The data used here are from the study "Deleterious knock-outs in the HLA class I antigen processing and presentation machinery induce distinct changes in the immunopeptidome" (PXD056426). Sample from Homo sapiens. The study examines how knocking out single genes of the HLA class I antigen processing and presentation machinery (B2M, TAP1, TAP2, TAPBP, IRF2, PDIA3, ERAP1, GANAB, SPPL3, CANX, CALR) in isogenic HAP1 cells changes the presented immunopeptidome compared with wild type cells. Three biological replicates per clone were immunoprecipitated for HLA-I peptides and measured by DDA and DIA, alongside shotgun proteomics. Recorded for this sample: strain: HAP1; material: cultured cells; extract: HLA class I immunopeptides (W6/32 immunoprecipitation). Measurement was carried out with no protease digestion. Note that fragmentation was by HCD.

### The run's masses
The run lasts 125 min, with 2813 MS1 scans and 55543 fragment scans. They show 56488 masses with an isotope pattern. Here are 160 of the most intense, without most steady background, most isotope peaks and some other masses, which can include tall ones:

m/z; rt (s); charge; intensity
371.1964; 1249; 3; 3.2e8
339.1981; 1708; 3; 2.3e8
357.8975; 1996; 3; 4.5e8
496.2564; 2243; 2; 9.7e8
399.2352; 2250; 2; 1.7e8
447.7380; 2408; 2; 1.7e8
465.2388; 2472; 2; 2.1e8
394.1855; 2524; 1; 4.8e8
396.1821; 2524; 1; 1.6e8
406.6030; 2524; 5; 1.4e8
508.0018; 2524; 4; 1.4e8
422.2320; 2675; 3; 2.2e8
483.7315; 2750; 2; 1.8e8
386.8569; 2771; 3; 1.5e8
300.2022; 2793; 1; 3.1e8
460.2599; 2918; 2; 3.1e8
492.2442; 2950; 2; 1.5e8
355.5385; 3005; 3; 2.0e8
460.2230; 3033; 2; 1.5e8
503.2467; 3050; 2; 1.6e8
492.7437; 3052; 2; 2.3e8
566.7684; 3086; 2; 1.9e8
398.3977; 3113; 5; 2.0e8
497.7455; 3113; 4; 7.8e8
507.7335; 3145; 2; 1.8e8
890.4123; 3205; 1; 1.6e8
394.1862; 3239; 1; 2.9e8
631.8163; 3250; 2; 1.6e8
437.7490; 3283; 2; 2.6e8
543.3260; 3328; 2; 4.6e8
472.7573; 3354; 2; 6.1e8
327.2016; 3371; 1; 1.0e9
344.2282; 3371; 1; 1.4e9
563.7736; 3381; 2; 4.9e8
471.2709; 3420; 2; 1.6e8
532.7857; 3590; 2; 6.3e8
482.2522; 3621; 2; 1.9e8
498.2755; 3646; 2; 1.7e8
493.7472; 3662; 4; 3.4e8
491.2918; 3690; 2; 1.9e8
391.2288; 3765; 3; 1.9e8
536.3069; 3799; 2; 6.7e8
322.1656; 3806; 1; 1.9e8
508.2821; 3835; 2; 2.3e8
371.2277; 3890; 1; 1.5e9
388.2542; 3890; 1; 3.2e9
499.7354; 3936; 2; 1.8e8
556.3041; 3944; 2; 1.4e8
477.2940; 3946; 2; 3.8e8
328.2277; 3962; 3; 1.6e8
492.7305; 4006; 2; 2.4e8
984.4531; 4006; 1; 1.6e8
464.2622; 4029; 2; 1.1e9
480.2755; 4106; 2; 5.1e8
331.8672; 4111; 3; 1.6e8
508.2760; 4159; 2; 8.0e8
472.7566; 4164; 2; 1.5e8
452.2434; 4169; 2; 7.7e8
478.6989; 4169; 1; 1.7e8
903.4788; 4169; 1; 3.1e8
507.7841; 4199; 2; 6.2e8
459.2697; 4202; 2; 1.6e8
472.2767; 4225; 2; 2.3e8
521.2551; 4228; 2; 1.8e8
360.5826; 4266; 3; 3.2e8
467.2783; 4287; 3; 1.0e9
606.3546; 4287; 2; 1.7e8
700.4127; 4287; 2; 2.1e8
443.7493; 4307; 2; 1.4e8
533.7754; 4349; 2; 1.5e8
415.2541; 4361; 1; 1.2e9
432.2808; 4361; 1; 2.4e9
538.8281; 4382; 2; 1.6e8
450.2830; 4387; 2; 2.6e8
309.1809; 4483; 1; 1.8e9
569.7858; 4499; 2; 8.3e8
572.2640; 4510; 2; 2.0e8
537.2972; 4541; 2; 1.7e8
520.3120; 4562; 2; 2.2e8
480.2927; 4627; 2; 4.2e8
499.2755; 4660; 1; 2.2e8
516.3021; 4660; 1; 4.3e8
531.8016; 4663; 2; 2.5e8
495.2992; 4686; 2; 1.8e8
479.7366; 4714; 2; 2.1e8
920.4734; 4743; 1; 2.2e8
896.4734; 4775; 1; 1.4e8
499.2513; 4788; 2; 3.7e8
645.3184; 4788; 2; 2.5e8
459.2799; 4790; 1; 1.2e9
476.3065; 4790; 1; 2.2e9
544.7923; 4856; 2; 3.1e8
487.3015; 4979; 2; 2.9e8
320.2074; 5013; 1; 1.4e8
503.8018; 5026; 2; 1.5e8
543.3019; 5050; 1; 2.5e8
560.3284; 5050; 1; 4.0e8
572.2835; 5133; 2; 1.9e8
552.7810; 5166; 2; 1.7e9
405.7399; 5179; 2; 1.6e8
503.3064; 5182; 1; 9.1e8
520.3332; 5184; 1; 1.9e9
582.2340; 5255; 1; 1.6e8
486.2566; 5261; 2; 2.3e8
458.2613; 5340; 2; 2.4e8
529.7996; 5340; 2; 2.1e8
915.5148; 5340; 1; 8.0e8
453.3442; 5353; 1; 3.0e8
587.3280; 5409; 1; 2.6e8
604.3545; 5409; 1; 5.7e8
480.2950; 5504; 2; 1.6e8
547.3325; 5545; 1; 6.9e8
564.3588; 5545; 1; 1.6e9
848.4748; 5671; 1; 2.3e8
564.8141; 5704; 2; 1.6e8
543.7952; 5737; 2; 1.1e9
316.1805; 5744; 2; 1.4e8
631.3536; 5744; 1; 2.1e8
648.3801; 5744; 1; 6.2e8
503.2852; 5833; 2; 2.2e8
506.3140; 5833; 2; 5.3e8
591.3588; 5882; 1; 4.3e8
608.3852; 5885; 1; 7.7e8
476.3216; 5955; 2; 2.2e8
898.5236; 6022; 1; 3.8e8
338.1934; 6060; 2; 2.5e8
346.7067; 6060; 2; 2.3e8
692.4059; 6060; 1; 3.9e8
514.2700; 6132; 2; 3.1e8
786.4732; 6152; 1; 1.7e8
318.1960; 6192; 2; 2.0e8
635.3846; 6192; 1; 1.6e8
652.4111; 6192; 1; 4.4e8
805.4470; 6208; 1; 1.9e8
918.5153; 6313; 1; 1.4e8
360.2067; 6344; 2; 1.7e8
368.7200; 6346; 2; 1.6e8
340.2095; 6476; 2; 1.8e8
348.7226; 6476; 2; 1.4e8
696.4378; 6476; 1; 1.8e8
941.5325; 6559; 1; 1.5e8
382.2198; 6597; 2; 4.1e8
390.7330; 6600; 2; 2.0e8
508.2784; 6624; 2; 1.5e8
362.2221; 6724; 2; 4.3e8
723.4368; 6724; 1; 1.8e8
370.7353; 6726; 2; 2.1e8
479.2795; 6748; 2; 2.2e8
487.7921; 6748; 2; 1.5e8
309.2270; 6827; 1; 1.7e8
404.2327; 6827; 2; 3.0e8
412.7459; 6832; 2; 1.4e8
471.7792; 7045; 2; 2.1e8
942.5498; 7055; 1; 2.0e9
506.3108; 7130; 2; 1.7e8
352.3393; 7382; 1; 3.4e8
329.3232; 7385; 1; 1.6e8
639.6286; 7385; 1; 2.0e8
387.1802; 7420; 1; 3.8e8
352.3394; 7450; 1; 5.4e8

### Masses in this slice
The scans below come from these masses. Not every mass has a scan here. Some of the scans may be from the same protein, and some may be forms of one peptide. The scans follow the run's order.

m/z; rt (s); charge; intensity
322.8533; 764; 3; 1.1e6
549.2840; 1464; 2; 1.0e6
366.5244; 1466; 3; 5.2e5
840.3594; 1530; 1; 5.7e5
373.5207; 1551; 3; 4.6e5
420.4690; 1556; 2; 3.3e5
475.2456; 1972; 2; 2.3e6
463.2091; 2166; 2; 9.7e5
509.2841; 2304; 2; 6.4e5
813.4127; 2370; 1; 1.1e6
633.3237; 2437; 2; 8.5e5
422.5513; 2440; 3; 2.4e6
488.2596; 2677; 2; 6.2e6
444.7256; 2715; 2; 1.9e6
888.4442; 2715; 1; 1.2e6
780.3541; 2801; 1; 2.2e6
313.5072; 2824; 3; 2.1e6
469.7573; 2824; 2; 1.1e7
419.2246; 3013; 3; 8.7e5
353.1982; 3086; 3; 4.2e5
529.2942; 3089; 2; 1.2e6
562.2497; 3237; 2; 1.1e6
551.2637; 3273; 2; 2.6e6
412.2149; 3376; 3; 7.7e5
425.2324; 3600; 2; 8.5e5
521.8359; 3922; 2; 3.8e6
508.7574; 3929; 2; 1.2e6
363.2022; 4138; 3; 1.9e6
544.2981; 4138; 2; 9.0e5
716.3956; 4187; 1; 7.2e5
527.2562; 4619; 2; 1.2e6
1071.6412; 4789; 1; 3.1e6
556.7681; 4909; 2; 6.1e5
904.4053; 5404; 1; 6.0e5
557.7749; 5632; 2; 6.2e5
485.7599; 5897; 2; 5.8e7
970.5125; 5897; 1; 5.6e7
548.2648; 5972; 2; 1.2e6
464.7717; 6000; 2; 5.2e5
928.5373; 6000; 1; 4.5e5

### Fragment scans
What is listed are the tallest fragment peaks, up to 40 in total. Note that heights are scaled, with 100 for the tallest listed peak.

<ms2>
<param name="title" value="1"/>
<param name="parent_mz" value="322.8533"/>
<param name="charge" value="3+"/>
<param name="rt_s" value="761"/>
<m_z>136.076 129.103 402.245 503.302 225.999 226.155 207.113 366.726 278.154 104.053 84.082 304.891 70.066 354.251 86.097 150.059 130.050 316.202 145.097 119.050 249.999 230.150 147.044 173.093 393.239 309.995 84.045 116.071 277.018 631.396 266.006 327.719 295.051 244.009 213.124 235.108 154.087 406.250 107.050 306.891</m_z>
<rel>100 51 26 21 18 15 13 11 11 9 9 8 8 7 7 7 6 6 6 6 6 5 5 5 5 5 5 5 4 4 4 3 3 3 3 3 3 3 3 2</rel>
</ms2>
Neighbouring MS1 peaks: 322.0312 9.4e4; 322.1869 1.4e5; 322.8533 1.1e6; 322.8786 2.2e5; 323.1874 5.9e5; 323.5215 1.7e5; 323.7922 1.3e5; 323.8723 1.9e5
Suggested sequence: YATKPKKM
How sure: almost certain
Other contenders: none
Identified fragments:
* 70.066 = imm P
* 84.082 = imm K-NH3
* 104.053 = imm M
* 136.076 = imm Y
* 145.097 = int AT-CO
* 150.059 = y1
* 173.093 = int AT
* 207.113 = a2
* 226.155 = int KP
* 230.150 = int TK
* 235.108 = b2
* 278.154 = y2
* 316.202 = y5 2+
* 354.251 = int KPK
* 366.726 = y6 2+
* 393.239 = y7-H2O 2+
* 402.245 = y7 2+
* 406.250 = y3
* 503.302 = y4
* 631.396 = y5

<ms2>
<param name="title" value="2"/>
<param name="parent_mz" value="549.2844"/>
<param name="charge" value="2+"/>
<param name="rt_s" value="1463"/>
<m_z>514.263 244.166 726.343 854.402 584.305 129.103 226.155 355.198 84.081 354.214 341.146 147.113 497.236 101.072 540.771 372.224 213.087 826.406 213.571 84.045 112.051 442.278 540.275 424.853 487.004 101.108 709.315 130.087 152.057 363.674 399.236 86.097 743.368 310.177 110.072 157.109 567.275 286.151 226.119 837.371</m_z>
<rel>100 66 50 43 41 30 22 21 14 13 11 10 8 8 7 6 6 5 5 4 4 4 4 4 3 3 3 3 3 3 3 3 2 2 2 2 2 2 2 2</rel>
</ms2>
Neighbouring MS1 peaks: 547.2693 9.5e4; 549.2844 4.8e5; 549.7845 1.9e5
Suggested sequence: REIDPDQPK
How sure: almost certain
Other contenders: none
Identified fragments:
* 84.045 = imm E-H2O
* 84.081 = imm K-NH3
* 86.097 = imm L/I
* 101.072 = imm Q
* 101.108 = imm K
* 129.103 = y1-H2O
* 130.087 = y1-NH3
* 147.113 = y1
* 213.087 = int DP
* 226.119 = int QP
* 226.155 = y2-H2O
* 244.166 = y2
* 286.151 = b2
* 341.146 = int PDQ
* 354.214 = y3-H2O
* 355.198 = y3-NH3
* 363.674 = b6 2+
* 372.224 = y3
* 399.236 = b3
* 497.236 = b4-NH3
* 514.263 = b4
* 540.275 = prec-H2O 2+
* 540.771 = prec-NH3 2+
* 567.275 = y5-NH3
* 584.305 = y5
* 709.315 = b6-NH3
* 726.343 = b6
* 826.406 = a7
* 837.371 = b7-NH3
* 854.402 = b7

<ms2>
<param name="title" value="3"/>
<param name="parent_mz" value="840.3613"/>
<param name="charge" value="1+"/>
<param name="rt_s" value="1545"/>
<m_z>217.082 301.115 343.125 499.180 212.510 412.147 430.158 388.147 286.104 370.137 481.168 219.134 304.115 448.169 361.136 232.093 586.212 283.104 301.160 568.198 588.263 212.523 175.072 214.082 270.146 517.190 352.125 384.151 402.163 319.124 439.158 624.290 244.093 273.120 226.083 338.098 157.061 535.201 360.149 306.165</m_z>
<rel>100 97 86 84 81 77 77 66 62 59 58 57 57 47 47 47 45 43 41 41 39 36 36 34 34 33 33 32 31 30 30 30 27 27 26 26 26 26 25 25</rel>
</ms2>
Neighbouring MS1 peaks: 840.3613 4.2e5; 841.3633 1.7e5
Suggested sequence: SESGSSSSL
How sure: almost certain
Other contenders: none
Identified fragments:
* 214.082 = int SGS-H2O
* 217.082 = b2
* 219.134 = y2
* 232.093 = int SGS
* 304.115 = b3
* 306.165 = y3
* 319.124 = int SGSS
* 343.125 = b4-H2O
* 361.136 = b4
* 430.158 = b5-H2O
* 448.169 = b5
* 517.190 = b6-H2O
* 535.201 = b6
* 624.290 = y7

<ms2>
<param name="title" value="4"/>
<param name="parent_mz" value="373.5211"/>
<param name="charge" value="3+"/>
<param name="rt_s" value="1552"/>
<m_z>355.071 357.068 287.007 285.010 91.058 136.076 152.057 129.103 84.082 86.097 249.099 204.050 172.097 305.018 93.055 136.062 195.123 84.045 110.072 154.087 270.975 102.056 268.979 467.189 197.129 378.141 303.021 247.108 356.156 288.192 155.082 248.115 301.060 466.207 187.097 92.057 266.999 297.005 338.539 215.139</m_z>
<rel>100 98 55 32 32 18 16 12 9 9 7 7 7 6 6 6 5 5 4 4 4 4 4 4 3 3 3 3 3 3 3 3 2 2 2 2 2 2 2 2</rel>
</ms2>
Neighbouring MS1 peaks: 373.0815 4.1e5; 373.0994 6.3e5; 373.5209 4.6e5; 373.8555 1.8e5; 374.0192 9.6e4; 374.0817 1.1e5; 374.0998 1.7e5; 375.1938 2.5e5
Suggested sequence: KITEYQHEA
How sure: about even
Other contenders: none
Identified fragments:
* 84.045 = imm E-H2O
* 84.082 = imm K-NH3
* 86.097 = imm L/I
* 102.056 = imm E
* 110.072 = imm H
* 136.076 = imm Y
* 356.156 = y3
* 466.207 = y4-H2O
* 467.189 = y4-NH3

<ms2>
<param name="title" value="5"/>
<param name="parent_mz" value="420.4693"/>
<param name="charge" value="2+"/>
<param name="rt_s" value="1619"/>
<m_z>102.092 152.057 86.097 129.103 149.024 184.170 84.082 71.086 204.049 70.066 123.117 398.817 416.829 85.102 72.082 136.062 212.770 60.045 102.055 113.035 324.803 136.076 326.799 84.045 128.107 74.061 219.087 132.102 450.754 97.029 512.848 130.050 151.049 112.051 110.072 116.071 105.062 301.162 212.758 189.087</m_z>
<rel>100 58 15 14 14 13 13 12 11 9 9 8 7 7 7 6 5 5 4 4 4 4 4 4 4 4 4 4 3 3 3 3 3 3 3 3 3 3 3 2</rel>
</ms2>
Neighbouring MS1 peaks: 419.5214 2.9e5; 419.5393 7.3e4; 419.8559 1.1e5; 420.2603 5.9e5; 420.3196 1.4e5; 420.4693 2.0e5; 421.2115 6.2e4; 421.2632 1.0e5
Suggested sequence: unknown

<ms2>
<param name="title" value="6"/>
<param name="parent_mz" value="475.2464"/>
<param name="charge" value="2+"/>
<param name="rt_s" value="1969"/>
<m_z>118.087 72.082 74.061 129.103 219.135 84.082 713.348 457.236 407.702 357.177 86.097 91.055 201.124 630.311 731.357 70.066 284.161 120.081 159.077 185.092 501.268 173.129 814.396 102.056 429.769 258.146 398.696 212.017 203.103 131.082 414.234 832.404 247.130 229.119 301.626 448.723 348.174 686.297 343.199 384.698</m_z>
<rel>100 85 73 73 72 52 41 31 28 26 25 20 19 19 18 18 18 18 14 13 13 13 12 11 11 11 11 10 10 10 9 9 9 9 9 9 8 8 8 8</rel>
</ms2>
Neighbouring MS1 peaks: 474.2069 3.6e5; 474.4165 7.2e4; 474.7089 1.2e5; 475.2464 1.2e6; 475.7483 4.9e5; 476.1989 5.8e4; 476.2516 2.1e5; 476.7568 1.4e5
Suggested sequence: KVDASETTV
How sure: almost certain
Other contenders: none
Identified fragments:
* 72.082 = imm V
* 74.061 = imm T
* 84.082 = imm K-NH3
* 102.056 = imm E
* 118.087 = y1
* 131.082 = int AS-CO
* 159.077 = int AS
* 185.092 = int TT-H2O
* 201.124 = y2-H2O
* 203.103 = int TT
* 219.135 = y2
* 343.199 = b3
* 357.177 = b7-H2O 2+
* 407.702 = b8-H2O 2+
* 414.234 = b4
* 501.268 = b5
* 630.311 = b6
* 713.348 = b7-H2O
* 731.357 = b7
* 814.396 = b8-H2O
* 832.404 = b8

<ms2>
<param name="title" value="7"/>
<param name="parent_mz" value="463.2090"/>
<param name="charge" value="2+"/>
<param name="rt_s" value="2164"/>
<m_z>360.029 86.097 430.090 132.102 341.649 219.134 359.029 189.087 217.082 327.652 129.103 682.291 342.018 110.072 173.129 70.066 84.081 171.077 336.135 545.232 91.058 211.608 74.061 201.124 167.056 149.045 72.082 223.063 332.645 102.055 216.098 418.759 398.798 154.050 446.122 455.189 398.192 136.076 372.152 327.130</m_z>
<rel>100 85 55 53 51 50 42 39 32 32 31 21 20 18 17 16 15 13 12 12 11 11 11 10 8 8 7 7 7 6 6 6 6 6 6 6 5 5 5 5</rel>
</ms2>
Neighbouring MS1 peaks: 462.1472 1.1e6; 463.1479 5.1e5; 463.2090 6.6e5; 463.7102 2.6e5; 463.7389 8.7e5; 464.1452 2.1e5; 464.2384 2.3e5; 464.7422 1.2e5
Suggested sequence: SESSNTTSL
How sure: about even
Other contenders: SESNTSTSI, about even
The evidence is split between these peptides.
Identified fragments, taking the likeliest candidate:
* 74.061 = imm T
* 86.097 = imm L/I
* 102.055 = imm E
* 132.102 = y1
* 189.087 = a2
* 201.124 = y2-H2O
* 217.082 = b2
* 219.134 = y2

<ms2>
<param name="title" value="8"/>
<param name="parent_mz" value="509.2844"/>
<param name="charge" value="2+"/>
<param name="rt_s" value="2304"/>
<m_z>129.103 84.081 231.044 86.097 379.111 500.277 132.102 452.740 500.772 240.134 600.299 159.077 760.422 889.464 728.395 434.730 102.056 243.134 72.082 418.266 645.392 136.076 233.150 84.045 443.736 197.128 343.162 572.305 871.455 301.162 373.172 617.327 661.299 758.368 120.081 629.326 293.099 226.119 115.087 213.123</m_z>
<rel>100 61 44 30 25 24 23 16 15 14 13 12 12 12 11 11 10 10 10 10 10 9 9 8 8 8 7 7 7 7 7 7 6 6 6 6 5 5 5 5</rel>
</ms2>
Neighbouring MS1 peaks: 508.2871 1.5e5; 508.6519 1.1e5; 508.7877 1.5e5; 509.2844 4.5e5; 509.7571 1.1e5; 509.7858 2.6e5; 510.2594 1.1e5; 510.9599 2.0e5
Suggested sequence: KEDGGLKGTL
How sure: almost certain
Other contenders: none
Identified fragments:
* 84.045 = imm E-H2O
* 84.081 = imm K-NH3
* 86.097 = imm L/I
* 102.056 = imm E
* 132.102 = y1
* 233.150 = y2
* 240.134 = b2-H2O
* 343.162 = int DGGL
* 373.172 = b3
* 418.266 = y4
* 434.730 = b9-H2O 2+
* 443.736 = b9 2+
* 500.277 = prec-H2O 2+
* 500.772 = prec-NH3 2+
* 572.305 = a6
* 600.299 = b6
* 645.392 = y7
* 728.395 = b7
* 760.422 = y8
* 871.455 = y9-H2O
* 889.464 = y9

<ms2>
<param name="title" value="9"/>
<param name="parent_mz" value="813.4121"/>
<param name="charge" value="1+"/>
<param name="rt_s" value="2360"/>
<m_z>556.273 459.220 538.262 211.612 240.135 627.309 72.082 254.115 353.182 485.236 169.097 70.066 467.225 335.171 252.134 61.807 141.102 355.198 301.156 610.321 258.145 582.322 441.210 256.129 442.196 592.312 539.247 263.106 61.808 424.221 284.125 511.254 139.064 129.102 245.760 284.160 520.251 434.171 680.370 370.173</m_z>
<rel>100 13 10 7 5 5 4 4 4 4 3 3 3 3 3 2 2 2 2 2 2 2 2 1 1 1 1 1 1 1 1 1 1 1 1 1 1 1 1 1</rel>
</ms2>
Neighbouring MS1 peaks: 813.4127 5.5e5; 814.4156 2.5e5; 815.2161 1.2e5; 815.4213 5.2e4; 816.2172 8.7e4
Suggested sequence: GSLPGTNPA
How sure: more likely than not
Other contenders: GLSPGTNPA, less likely; VSAPPGTNA, less likely
The evidence is split between these peptides.
Identified fragments, taking the likeliest candidate:
* 70.066 = imm P
* 169.097 = y2-H2O
* 256.129 = int PGT
* 258.145 = b3
* 355.198 = b4
* 370.173 = int PGTN
* 441.210 = y5-H2O
* 442.196 = y5-NH3
* 459.220 = y5
* 467.225 = int PGTNP
* 538.262 = y6-H2O
* 539.247 = y6-NH3
* 556.273 = y6
* 627.309 = b7

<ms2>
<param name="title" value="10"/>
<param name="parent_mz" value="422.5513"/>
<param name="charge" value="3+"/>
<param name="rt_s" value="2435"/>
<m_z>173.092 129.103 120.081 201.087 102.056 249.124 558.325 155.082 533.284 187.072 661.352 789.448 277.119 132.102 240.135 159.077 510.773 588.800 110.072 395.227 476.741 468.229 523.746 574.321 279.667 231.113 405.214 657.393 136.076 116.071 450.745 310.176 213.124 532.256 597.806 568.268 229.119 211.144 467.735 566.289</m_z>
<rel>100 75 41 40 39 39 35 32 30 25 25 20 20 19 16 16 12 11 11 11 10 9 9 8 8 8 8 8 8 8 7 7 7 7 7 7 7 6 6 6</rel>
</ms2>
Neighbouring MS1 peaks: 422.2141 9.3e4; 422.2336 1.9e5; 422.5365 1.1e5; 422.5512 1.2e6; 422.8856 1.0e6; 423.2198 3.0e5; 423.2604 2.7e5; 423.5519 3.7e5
Suggested sequence: AEFEKSAKENL
How sure: almost certain
Other contenders: none
Identified fragments:
* 102.056 = imm E
* 120.081 = imm F
* 132.102 = y1
* 159.077 = int SA
* 173.092 = a2
* 201.087 = b2
* 229.119 = y2-NH3
* 249.124 = int EF-CO
* 277.119 = int EF
* 395.227 = y7 2+
* 405.214 = int FEK
* 450.745 = y8-H2O 2+
* 533.284 = y9 2+
* 574.321 = y5
* 588.800 = y10-H2O 2+
* 597.806 = y10 2+
* 661.352 = y6
* 789.448 = y7

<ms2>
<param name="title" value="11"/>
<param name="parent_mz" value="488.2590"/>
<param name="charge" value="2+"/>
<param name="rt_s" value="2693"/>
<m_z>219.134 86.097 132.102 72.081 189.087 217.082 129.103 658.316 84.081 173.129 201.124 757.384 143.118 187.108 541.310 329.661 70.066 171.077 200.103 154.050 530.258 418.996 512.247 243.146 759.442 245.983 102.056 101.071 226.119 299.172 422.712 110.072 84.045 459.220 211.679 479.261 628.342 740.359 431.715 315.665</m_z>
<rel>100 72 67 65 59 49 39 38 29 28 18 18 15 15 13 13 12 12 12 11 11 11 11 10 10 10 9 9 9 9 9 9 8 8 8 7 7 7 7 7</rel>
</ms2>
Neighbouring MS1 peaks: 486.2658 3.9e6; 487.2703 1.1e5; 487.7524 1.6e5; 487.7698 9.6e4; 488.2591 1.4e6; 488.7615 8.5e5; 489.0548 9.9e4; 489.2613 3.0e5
Suggested sequence: SENKAQVSL
How sure: almost certain
Other contenders: none
Identified fragments:
* 72.081 = imm V
* 84.045 = imm E-H2O
* 84.081 = imm K-NH3
* 86.097 = imm L/I
* 101.071 = imm Q
* 102.056 = imm E
* 132.102 = y1
* 187.108 = int VS
* 189.087 = a2
* 200.103 = int AQ
* 201.124 = y2-H2O
* 217.082 = b2
* 219.134 = y2
* 243.146 = int NK
* 299.172 = int AQV
* 329.661 = b6 2+
* 422.712 = b8 2+
* 459.220 = b4
* 512.247 = b5-H2O
* 530.258 = b5
* 658.316 = b6
* 740.359 = b7-NH3
* 757.384 = b7
* 759.442 = y7

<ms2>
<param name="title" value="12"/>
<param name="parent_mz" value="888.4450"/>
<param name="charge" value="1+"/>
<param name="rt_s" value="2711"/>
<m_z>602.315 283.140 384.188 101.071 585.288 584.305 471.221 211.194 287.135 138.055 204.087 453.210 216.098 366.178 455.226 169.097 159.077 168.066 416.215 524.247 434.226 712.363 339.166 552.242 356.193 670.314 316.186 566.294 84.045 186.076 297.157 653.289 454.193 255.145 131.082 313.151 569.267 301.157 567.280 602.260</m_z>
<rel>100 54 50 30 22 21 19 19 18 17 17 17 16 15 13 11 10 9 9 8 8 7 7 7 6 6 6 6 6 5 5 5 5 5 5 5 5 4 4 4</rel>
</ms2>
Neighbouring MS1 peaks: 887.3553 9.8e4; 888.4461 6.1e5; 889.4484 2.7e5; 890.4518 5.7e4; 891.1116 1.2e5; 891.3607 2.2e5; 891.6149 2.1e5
Suggested sequence: SAQPANTSL
How sure: almost certain
Other contenders: none
Identified fragments:
* 84.045 = imm Q-NH3
* 101.071 = imm Q
* 131.082 = a2
* 159.077 = b2
* 169.097 = int PA
* 216.098 = int NT
* 283.140 = int PAN
* 287.135 = b3
* 297.157 = int AQP
* 356.193 = a4
* 366.178 = b4-H2O
* 384.188 = b4
* 416.215 = y4-H2O
* 434.226 = y4
* 455.226 = b5
* 471.221 = int PANTS
* 552.242 = b6-NH3
* 569.267 = b6
* 584.305 = y6-H2O
* 585.288 = y6-NH3
* 602.315 = y6
* 653.289 = b7-NH3
* 670.314 = b7
* 712.363 = y7-H2O

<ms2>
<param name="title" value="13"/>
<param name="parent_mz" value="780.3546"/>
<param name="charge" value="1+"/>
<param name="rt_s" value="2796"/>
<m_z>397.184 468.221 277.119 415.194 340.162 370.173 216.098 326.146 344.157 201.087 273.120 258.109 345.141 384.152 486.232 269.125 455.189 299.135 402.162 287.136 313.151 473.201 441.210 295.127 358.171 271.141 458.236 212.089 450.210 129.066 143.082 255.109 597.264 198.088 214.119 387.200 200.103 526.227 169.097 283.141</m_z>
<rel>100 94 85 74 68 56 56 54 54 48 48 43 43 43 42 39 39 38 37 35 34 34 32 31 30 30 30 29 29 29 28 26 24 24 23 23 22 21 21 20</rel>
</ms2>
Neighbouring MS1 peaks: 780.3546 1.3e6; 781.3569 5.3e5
Suggested sequence: AAAGSGAEF
How sure: almost certain
Other contenders: none
Identified fragments:
* 143.082 = b2
* 198.088 = int AGS-H2O
* 200.103 = int AAG
* 214.119 = b3
* 216.098 = int AGS
* 258.109 = int GAE
* 271.141 = b4
* 273.120 = int AGSG
* 277.119 = y2-H2O
* 287.136 = int AAGS
* 295.127 = y2
* 340.162 = b5-H2O
* 345.141 = int SGAE
* 358.171 = b5
* 387.200 = a6
* 397.184 = b6-H2O
* 415.194 = b6
* 458.236 = a7
* 468.221 = b7-H2O
* 486.232 = b7
* 597.264 = b8-H2O

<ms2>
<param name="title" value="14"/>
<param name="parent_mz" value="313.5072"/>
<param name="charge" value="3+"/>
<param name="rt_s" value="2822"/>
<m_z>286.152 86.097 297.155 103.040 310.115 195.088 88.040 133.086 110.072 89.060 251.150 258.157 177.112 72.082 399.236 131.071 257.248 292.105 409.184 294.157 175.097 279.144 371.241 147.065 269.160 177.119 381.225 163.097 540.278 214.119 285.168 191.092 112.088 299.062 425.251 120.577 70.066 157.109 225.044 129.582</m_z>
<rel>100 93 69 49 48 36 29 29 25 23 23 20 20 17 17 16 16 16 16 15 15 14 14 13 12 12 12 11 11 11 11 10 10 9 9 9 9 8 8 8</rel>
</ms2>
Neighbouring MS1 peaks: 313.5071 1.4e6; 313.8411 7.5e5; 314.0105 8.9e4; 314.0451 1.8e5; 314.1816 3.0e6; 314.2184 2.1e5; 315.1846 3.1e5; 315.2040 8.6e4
Suggested sequence: RELDGHVL
How sure: highly likely
Other contenders: none
Identified fragments:
* 72.082 = imm V
* 86.097 = imm L/I
* 88.040 = imm D
* 110.072 = imm H
* 112.088 = imm R-NH3
* 258.157 = a2
* 286.152 = b2
* 294.157 = int GHV
* 310.115 = int DGH
* 371.241 = a3
* 381.225 = b3-H2O
* 399.236 = b3
* 409.184 = int DGHV
* 425.251 = y4
* 540.278 = y5

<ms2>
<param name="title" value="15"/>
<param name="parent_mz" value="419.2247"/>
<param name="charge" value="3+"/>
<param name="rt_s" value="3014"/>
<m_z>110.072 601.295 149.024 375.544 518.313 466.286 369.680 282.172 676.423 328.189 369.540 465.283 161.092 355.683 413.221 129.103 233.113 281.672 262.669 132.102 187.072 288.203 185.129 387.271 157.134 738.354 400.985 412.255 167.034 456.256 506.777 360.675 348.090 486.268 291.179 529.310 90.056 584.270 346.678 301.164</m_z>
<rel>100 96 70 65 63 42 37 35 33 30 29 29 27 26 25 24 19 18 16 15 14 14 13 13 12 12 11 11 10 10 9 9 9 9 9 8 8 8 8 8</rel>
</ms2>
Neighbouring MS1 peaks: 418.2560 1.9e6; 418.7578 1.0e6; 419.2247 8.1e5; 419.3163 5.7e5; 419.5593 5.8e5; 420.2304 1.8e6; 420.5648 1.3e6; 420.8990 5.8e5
Suggested sequence: REISDHVLRM
How sure: highly likely
Other contenders: none
Identified fragments:
* 110.072 = imm H
* 328.189 = y5 2+
* 360.675 = b6-H2O 2+
* 369.680 = b6 2+
* 413.221 = prec-H2O 3+
* 486.268 = b4
* 518.313 = y4
* 584.270 = b5-NH3
* 601.295 = b5
* 738.354 = b6

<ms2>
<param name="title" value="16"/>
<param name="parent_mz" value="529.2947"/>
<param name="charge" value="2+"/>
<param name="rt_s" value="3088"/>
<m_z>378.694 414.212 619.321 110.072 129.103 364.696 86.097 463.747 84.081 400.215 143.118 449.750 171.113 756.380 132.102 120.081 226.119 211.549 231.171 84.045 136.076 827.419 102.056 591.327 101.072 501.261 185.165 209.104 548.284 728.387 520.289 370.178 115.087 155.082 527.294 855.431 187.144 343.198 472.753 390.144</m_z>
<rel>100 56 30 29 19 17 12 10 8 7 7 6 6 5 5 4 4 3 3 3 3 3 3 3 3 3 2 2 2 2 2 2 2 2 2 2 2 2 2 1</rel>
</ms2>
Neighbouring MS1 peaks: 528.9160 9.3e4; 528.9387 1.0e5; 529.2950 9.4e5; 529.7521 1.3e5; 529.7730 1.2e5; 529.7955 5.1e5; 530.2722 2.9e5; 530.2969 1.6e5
Suggested sequence: REVYAHAVL
How sure: almost certain
Other contenders: none
Identified fragments:
* 84.045 = imm E-H2O
* 86.097 = imm L/I
* 102.056 = imm E
* 110.072 = imm H
* 132.102 = y1
* 136.076 = imm Y
* 143.118 = int AV-CO
* 171.113 = int AV
* 209.104 = int AH
* 231.171 = y2
* 370.178 = b6-NH3 2+
* 378.694 = b6 2+
* 414.212 = b7 2+
* 463.747 = b8 2+
* 520.289 = prec-H2O 2+
* 548.284 = b4
* 591.327 = a5
* 619.321 = b5
* 728.387 = a6
* 756.380 = b6
* 827.419 = b7

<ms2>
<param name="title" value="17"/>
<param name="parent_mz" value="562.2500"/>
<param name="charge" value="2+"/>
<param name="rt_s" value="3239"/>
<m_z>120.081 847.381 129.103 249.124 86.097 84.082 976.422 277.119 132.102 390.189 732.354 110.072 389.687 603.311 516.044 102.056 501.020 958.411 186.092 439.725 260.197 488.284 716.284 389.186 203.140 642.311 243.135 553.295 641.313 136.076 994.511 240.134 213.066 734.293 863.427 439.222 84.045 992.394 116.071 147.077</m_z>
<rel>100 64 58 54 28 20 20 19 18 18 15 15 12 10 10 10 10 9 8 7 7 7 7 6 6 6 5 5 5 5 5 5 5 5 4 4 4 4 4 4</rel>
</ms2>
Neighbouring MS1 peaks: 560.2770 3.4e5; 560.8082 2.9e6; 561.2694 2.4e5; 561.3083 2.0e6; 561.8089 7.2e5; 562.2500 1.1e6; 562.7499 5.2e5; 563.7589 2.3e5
Suggested sequence: FEDEDRAEL
How sure: almost certain
Other contenders: none
Identified fragments:
* 84.045 = imm E-H2O
* 86.097 = imm L/I
* 102.056 = imm E
* 120.081 = imm F
* 132.102 = y1
* 243.135 = y2-H2O
* 249.124 = a2
* 277.119 = b2
* 488.284 = y4
* 603.311 = y5
* 732.354 = y6
* 847.381 = y7
* 958.411 = y8-H2O
* 976.422 = y8
* 992.394 = b8

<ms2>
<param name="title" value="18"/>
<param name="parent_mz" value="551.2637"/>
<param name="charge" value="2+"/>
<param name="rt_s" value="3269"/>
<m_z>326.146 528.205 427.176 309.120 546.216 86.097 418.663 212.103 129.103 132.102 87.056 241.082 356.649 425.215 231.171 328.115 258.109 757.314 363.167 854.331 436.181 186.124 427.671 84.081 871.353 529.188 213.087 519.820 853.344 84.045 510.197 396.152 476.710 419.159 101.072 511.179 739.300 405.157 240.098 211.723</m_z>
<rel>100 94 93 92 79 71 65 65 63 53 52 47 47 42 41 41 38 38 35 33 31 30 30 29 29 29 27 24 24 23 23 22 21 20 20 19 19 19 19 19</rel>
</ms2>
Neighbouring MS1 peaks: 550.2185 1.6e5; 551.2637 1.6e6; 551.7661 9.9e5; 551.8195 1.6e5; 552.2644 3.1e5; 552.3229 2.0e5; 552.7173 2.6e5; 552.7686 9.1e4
Suggested sequence: QESSNPNNVL
How sure: almost certain
Other contenders: none
Identified fragments:
* 84.045 = imm E-H2O
* 86.097 = imm L/I
* 87.056 = imm N
* 101.072 = a1
* 132.102 = y1
* 212.103 = int NP
* 231.171 = y2
* 240.098 = b2-H2O
* 241.082 = b2-NH3
* 258.109 = b2
* 326.146 = int NPN
* 328.115 = b3-NH3
* 425.215 = int PNNV
* 528.205 = b5-H2O
* 529.188 = b5-NH3
* 546.216 = b5
* 739.300 = b7-H2O
* 757.314 = b7
* 853.344 = b8-H2O
* 854.331 = b8-NH3
* 871.353 = b8

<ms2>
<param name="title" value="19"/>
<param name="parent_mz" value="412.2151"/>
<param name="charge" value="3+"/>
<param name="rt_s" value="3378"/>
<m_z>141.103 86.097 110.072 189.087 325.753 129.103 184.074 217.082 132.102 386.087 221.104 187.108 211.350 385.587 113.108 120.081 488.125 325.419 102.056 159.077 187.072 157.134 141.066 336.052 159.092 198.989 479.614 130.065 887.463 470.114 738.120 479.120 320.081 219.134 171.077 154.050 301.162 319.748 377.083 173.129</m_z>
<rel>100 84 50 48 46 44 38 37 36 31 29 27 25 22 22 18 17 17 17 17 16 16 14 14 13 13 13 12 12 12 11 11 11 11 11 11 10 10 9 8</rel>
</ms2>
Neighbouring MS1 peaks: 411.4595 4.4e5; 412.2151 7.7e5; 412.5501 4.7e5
Suggested sequence: SEVKEKWESL
How sure: highly likely
Other contenders: none
Identified fragments:
* 86.097 = imm L/I
* 102.056 = imm E
* 132.102 = y1
* 159.092 = imm W
* 189.087 = a2
* 217.082 = b2
* 219.134 = y2
* 887.463 = b7

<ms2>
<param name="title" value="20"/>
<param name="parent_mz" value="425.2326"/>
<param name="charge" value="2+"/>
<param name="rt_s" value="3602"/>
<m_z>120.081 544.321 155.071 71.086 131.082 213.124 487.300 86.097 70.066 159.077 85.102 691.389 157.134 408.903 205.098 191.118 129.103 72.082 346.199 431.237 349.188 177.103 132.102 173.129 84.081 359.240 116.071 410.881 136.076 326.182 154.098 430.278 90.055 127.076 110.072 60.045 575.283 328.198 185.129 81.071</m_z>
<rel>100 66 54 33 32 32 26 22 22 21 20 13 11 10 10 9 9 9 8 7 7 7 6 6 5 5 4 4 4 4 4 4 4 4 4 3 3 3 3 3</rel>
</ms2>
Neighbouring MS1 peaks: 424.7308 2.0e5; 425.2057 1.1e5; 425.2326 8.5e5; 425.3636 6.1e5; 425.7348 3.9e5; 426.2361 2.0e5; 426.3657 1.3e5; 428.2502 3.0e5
Suggested sequence: SAFGGAARL
How sure: almost certain
Other contenders: none
Identified fragments:
* 60.045 = a1
* 86.097 = imm L/I
* 120.081 = imm F
* 131.082 = a2
* 132.102 = y1
* 159.077 = b2
* 177.103 = int FG-CO
* 205.098 = int FG
* 346.199 = y7 2+
* 359.240 = y3
* 430.278 = y4
* 487.300 = y5
* 544.321 = y6
* 691.389 = y7

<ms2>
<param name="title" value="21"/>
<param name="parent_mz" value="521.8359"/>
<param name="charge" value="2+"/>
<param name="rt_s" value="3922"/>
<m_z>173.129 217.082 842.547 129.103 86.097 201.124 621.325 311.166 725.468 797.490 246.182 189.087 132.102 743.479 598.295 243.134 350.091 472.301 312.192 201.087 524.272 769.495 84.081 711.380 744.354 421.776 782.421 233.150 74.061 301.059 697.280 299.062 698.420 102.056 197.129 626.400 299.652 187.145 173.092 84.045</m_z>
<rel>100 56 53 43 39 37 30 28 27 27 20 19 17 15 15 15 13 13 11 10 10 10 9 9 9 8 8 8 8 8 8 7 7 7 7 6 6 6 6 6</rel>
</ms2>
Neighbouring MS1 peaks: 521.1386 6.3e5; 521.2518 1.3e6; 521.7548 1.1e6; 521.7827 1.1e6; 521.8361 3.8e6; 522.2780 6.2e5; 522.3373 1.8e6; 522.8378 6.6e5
Suggested sequence: TVVERLVKV
How sure: almost certain
Other contenders: none
Identified fragments:
* 74.061 = a1
* 84.045 = imm E-H2O
* 84.081 = imm K-NH3
* 86.097 = imm L/I
* 102.056 = imm E
* 173.129 = a2
* 201.124 = b2
* 246.182 = y2
* 421.776 = y7 2+
* 698.420 = b6
* 725.468 = y6-H2O
* 743.479 = y6
* 769.495 = a7
* 797.490 = b7
* 842.547 = y7

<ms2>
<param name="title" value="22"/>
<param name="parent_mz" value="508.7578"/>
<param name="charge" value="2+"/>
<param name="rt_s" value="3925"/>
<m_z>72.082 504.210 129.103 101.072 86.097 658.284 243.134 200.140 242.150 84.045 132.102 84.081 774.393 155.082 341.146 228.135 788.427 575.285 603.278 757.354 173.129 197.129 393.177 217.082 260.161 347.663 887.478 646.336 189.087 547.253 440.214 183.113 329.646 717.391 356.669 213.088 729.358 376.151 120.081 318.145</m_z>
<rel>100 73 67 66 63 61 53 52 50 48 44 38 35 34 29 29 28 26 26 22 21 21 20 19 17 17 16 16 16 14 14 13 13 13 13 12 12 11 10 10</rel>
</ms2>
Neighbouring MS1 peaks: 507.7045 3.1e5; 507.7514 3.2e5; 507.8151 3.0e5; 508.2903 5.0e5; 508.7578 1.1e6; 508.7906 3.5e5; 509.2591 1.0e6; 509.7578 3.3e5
Suggested sequence: unassigned

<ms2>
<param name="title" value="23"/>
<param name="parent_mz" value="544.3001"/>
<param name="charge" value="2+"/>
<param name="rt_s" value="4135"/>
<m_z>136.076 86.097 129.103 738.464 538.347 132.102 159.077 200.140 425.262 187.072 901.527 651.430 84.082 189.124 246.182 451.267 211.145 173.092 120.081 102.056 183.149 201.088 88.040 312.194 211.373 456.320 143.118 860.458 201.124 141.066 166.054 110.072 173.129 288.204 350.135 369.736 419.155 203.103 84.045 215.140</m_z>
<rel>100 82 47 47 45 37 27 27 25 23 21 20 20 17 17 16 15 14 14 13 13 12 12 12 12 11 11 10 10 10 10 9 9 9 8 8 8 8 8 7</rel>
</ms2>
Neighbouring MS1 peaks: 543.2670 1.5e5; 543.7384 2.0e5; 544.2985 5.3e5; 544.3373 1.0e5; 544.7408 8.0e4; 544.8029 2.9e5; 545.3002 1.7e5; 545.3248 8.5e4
Suggested sequence: GEYSILHRL
How sure: almost certain
Other contenders: none
Identified fragments:
* 84.045 = imm E-H2O
* 86.097 = imm L/I
* 102.056 = imm E
* 110.072 = imm H
* 132.102 = y1
* 136.076 = imm Y
* 159.077 = a2
* 173.129 = int SI-CO
* 187.072 = b2
* 201.124 = int SI
* 288.204 = y2
* 350.135 = b3
* 369.736 = y6 2+
* 419.155 = b4-H2O
* 425.262 = y3
* 451.267 = y7 2+
* 538.347 = y4
* 651.430 = y5
* 738.464 = y6
* 901.527 = y7

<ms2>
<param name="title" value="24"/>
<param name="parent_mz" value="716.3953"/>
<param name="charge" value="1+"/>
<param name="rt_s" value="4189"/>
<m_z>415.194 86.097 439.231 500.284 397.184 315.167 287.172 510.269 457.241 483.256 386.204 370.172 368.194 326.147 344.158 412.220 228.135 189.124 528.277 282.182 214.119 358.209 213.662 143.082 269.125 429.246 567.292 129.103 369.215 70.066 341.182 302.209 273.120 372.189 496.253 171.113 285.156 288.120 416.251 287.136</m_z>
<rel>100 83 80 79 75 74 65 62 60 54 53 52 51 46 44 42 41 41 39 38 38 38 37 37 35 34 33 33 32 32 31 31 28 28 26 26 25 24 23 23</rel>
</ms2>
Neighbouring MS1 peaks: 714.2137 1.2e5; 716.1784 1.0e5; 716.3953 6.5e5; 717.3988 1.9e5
Suggested sequence: AAASGGLGL
How sure: highly likely
Other contenders: none
Identified fragments:
* 86.097 = imm L/I
* 143.082 = b2
* 171.113 = y2-H2O
* 189.124 = y2
* 214.119 = b3
* 228.135 = int GGL
* 273.120 = int ASGG
* 285.156 = int GGLG
* 287.136 = int AASG
* 302.209 = y3
* 315.167 = int SGGL
* 397.184 = b6-H2O
* 415.194 = b6
* 416.251 = y5
* 500.284 = a7
* 510.269 = b7-H2O
* 528.277 = b7
* 567.292 = b8-H2O

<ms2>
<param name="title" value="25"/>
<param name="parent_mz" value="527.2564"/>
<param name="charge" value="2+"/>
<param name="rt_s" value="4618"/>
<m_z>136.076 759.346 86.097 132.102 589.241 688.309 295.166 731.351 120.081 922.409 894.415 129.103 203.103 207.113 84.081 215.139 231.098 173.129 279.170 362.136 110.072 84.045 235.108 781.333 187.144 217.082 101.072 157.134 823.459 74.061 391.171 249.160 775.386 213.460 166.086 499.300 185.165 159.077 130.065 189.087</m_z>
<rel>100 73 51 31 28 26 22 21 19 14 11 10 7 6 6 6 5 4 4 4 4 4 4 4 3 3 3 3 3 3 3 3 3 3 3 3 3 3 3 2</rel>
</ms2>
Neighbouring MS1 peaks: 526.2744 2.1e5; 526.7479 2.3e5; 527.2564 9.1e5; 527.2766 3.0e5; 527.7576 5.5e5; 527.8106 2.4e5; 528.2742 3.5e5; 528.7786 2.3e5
Suggested sequence: REGMDVAYL
How sure: almost certain
Other contenders: none
Identified fragments:
* 84.045 = imm E-H2O
* 86.097 = imm L/I
* 132.102 = y1
* 136.076 = imm Y
* 207.113 = int AY-CO
* 235.108 = int AY
* 295.166 = y2
* 589.241 = b5
* 688.309 = b6
* 731.351 = a7
* 759.346 = b7
* 894.415 = a8
* 922.409 = b8

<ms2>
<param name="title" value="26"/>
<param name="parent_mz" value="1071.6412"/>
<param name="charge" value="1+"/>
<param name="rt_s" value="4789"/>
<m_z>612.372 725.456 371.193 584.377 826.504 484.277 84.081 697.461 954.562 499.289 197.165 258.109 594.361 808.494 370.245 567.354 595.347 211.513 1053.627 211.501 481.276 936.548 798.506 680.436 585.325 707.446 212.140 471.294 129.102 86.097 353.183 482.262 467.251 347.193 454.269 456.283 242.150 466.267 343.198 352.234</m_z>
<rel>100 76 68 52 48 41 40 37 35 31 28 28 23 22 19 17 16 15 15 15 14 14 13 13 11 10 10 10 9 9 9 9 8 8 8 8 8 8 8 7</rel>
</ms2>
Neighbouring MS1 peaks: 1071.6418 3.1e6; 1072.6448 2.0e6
Suggested sequence: KIQEILTQV
How sure: almost certain
Other contenders: none
Identified fragments:
* 84.081 = imm K-NH3
* 86.097 = imm L/I
* 242.150 = int IQ
* 258.109 = int QE
* 343.198 = int LTQ
* 347.193 = y3
* 353.183 = int IQE-H2O
* 370.245 = b3
* 371.193 = int IQE
* 456.283 = int ILTQ
* 471.294 = a4
* 481.276 = b4-H2O
* 482.262 = b4-NH3
* 484.277 = int IQEI
* 499.289 = b4
* 584.377 = a5
* 594.361 = b5-H2O
* 595.347 = b5-NH3
* 612.372 = b5
* 697.461 = a6
* 707.446 = b6-H2O
* 725.456 = b6
* 798.506 = a7
* 808.494 = b7-H2O
* 826.504 = b7
* 936.548 = b8-H2O
* 954.562 = b8
* 1053.627 = prec-H2O

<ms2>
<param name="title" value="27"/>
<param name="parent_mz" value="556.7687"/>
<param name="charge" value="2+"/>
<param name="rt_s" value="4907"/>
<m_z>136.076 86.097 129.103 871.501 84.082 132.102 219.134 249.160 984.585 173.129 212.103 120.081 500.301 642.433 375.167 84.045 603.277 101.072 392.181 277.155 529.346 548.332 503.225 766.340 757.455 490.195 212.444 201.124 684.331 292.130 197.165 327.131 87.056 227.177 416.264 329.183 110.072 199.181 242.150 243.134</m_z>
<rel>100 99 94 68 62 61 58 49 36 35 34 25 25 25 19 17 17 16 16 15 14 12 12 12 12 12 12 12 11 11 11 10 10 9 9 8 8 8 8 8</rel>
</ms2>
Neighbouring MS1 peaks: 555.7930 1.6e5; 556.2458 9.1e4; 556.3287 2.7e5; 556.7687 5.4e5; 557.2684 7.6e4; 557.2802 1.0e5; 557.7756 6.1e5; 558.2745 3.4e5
Suggested sequence: YLDPNYQSI
How sure: almost certain
Other contenders: none
Identified fragments:
* 84.045 = imm Q-NH3
* 86.097 = imm L/I
* 87.056 = imm N
* 101.072 = imm Q
* 132.102 = y1
* 136.076 = imm Y
* 201.124 = y2-H2O
* 212.103 = int PN
* 219.134 = y2
* 249.160 = a2
* 277.155 = b2
* 292.130 = int YQ
* 327.131 = int DPN
* 329.183 = y3-H2O
* 375.167 = int PNY
* 392.181 = b3
* 490.195 = int DPNY
* 503.225 = int PNYQ
* 603.277 = b5
* 766.340 = b6

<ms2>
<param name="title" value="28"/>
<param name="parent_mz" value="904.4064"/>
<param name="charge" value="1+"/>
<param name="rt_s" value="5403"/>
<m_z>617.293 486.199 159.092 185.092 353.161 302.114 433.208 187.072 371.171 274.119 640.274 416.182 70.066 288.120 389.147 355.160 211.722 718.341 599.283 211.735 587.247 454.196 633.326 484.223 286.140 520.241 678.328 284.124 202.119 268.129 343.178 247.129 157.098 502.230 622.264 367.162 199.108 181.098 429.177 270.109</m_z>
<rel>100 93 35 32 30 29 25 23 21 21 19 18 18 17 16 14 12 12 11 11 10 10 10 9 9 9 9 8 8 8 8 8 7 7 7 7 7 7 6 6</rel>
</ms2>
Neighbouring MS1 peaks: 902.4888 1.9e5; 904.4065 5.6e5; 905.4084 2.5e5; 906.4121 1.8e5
Suggested sequence: GETPSWDL
How sure: almost certain
Other contenders: none
Identified fragments:
* 70.066 = imm P
* 157.098 = int PS-CO
* 159.092 = imm W
* 181.098 = int TP-H2O
* 185.092 = int PS
* 187.072 = b2
* 199.108 = int TP
* 247.129 = y2
* 268.129 = int TPS-H2O
* 274.119 = int SW
* 286.140 = int TPS
* 288.120 = b3
* 302.114 = int WD
* 353.161 = int PSW-H2O
* 367.162 = b4-H2O
* 371.171 = int PSW
* 389.147 = int SWD
* 433.208 = y3
* 454.196 = b5-H2O
* 486.199 = int PSWD
* 502.230 = y4-H2O
* 520.241 = y4
* 599.283 = y5-H2O
* 617.293 = y5
* 640.274 = b6-H2O
* 718.341 = y6

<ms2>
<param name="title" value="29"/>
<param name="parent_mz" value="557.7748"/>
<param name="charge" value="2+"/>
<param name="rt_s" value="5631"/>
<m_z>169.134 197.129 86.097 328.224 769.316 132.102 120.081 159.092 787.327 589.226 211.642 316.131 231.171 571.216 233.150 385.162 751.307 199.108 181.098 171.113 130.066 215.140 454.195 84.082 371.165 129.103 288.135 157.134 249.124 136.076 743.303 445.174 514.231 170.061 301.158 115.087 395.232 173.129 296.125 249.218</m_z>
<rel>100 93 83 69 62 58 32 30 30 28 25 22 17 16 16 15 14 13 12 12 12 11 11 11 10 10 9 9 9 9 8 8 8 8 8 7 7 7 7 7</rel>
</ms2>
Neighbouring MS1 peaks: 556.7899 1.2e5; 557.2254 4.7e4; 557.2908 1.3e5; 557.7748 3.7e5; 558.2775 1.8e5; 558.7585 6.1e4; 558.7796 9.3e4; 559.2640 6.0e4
Suggested sequence: WEEGSPTPVL
How sure: almost certain
Other contenders: none
Identified fragments:
* 86.097 = imm L/I
* 132.102 = y1
* 159.092 = imm W
* 169.134 = int PV-CO
* 171.113 = int PT-CO
* 181.098 = int PT-H2O
* 197.129 = int PV
* 199.108 = int PT
* 231.171 = y2
* 288.135 = a2
* 316.131 = b2
* 328.224 = y3
* 395.232 = int PTPV
* 445.174 = b3
* 571.216 = b5-H2O
* 589.226 = b5
* 769.316 = b7-H2O
* 787.327 = b7

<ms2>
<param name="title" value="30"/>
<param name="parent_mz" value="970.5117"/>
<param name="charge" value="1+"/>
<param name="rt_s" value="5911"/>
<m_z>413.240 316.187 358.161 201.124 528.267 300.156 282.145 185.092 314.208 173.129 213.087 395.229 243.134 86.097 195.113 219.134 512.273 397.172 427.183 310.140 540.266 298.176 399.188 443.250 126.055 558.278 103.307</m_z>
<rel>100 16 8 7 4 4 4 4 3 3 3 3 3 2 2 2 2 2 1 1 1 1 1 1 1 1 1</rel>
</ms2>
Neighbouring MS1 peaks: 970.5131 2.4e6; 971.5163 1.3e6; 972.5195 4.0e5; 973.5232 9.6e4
Suggested sequence: SILEDPPSI
How sure: almost certain
Other contenders: none
Identified fragments:
* 86.097 = imm L/I
* 173.129 = a2
* 185.092 = int PS
* 195.113 = int PP
* 201.124 = b2
* 213.087 = int DP
* 219.134 = y2
* 243.134 = int LE
* 282.145 = int PPS
* 298.176 = y3-H2O
* 310.140 = int DPP
* 314.208 = b3
* 316.187 = y3
* 358.161 = int LED
* 395.229 = y4-H2O
* 397.172 = int DPPS
* 413.240 = y4
* 443.250 = b4
* 528.267 = y5
* 540.266 = b5-H2O
* 558.278 = b5

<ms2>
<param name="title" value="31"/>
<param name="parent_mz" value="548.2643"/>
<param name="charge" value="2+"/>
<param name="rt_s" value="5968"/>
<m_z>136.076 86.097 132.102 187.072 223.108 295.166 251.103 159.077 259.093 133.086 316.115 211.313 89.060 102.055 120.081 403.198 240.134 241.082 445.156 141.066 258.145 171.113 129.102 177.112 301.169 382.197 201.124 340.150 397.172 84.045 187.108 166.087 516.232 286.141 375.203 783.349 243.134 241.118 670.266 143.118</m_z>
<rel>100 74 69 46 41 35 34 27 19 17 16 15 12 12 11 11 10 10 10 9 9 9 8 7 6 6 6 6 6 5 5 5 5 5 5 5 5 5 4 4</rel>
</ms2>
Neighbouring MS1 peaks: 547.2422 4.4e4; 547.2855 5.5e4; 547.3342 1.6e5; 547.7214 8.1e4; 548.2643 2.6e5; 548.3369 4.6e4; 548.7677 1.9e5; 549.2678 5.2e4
Suggested sequence: GEEEVGLSYL
How sure: almost certain
Other contenders: none
Identified fragments:
* 84.045 = imm E-H2O
* 86.097 = imm L/I
* 102.055 = imm E
* 132.102 = y1
* 136.076 = imm Y
* 143.118 = int GL-CO
* 159.077 = a2
* 171.113 = int GL
* 187.072 = b2
* 201.124 = int LS
* 223.108 = int SY-CO
* 240.134 = int GLS-H2O
* 241.082 = int EE-H2O
* 251.103 = int SY
* 258.145 = int GLS
* 259.093 = int EE
* 286.141 = int EVG
* 295.166 = y2
* 316.115 = b3
* 382.197 = y3
* 445.156 = b4
* 783.349 = b8-H2O

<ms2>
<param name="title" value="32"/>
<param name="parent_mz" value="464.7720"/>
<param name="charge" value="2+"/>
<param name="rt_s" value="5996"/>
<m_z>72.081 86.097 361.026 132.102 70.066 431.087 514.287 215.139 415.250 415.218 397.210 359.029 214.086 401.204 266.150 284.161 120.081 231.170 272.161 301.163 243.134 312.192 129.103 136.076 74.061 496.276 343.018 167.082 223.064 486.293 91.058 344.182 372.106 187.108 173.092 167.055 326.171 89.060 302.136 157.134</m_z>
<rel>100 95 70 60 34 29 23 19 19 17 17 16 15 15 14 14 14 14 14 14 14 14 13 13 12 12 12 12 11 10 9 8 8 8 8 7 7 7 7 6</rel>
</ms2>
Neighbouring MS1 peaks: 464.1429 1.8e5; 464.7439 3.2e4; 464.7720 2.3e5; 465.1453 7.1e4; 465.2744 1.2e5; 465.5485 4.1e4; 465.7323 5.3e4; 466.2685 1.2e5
Suggested sequence: IETAVPSVL
How sure: almost certain
Other contenders: none
Identified fragments:
* 70.066 = imm P
* 72.081 = imm V
* 74.061 = imm T
* 86.097 = imm L/I
* 132.102 = y1
* 173.092 = int TA
* 187.108 = int SV
* 215.139 = a2
* 231.170 = y2
* 243.134 = b2
* 266.150 = int VPS-H2O
* 272.161 = int TAV
* 284.161 = int VPS
* 302.136 = int ETA
* 326.171 = b3-H2O
* 344.182 = b3
* 397.210 = b4-H2O
* 401.204 = int ETAV
* 415.218 = b4
* 415.250 = y4
* 486.293 = a5
* 496.276 = b5-H2O
* 514.287 = b5

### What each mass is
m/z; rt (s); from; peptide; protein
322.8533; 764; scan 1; YATKPKKM; KIAA0586
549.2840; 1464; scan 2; REIDPDQPK; INTS6L
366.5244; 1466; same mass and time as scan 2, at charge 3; REIDPDQPK; INTS6L
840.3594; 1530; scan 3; SESGSSSSL; KBTBD6
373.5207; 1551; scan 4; KITEYQHEA (uncertain); INTS13, if the peptide is right
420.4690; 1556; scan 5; unlabelled; -
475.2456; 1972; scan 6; KVDASETTV; NEXMIF
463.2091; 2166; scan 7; SESSNTTSL (uncertain); KIAA0586, if the peptide is right
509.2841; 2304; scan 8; KEDGGLKGTL; NEXMIF
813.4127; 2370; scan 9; GSLPGTNPA (uncertain); -
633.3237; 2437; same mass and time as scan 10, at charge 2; AEFEKSAKENL; BBX
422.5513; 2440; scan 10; AEFEKSAKENL; BBX
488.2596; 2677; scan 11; SENKAQVSL; UTRN
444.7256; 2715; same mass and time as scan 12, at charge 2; SAQPANTSL; PUM1
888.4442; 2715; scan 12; SAQPANTSL; PUM1
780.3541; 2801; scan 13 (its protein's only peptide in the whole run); AAAGSGAEF; SLC27A3 (rests on one peptide)
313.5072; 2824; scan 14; RELDGHVL; PUM1
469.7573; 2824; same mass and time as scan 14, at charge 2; RELDGHVL; PUM1
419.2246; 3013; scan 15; REISDHVLRM; MCM3
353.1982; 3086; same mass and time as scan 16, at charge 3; REVYAHAVL; WEE1
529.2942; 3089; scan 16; REVYAHAVL; WEE1
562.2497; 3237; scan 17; FEDEDRAEL; TTC4
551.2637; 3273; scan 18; QESSNPNNVL; PFAS
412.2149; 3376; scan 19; SEVKEKWESL; UTRN
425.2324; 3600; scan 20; SAFGGAARL; HPS6
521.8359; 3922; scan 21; TVVERLVKV; XPO6
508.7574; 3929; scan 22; unlabelled; -
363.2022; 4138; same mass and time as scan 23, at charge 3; GEYSILHRL; PLD2
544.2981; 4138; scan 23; GEYSILHRL; PLD2
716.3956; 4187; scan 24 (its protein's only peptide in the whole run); AAASGGLGL; MSANTD2 (rests on one peptide)
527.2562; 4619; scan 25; REGMDVAYL; KBTBD6 (or a close relative)
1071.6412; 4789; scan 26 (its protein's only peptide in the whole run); KIQEILTQV; IGF2BP3 (rests on one peptide)
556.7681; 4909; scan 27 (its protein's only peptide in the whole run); YLDPNYQSI; MYRF (rests on one peptide)
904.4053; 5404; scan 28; GETPSWDL; TTC4
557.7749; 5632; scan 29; WEEGSPTPVL; MEN1
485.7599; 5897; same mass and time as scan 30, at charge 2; SILEDPPSI; INTS13
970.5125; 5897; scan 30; SILEDPPSI; INTS13
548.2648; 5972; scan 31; GEEEVGLSYL; ANP32E
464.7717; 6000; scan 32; IETAVPSVL; XPO6
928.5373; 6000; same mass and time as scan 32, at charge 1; IETAVPSVL; XPO6

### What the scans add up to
- Scans 3 and 25: 2 peptides of Kelch repeat and BTB domain-containing protein 6 (KBTBD6, Q86V97). These scans cover residues 425-433 and 654-662 of its 674 residues. 1 of the peptides could also come from a close relative.
- Scans 6 and 8: 2 peptides of Neurite extension and migration factor (NEXMIF, Q5QGS0). These scans cover residues 560-568 and 666-675 of its 1516 residues.
- Scans 11 and 19: 2 peptides of Utrophin (UTRN, P46939). These scans cover residues 926-934 and 2666-2675 of its 3433 residues.
- Scans 12 and 14: 2 peptides of Pumilio homolog 1 (PUM1, Q14671). These scans cover residues 665-673 and 955-962 of its 1186 residues.
- Scans 17 and 28: 2 peptides of Tetratricopeptide repeat protein 4 (TTC4, O95801). These scans cover residues 309-316 and 329-337 of its 387 residues.
- Scans 21 and 32: 2 peptides of Exportin-6 (XPO6, Q96QU8). These scans cover residues 585-593 and 605-613 of its 1125 residues.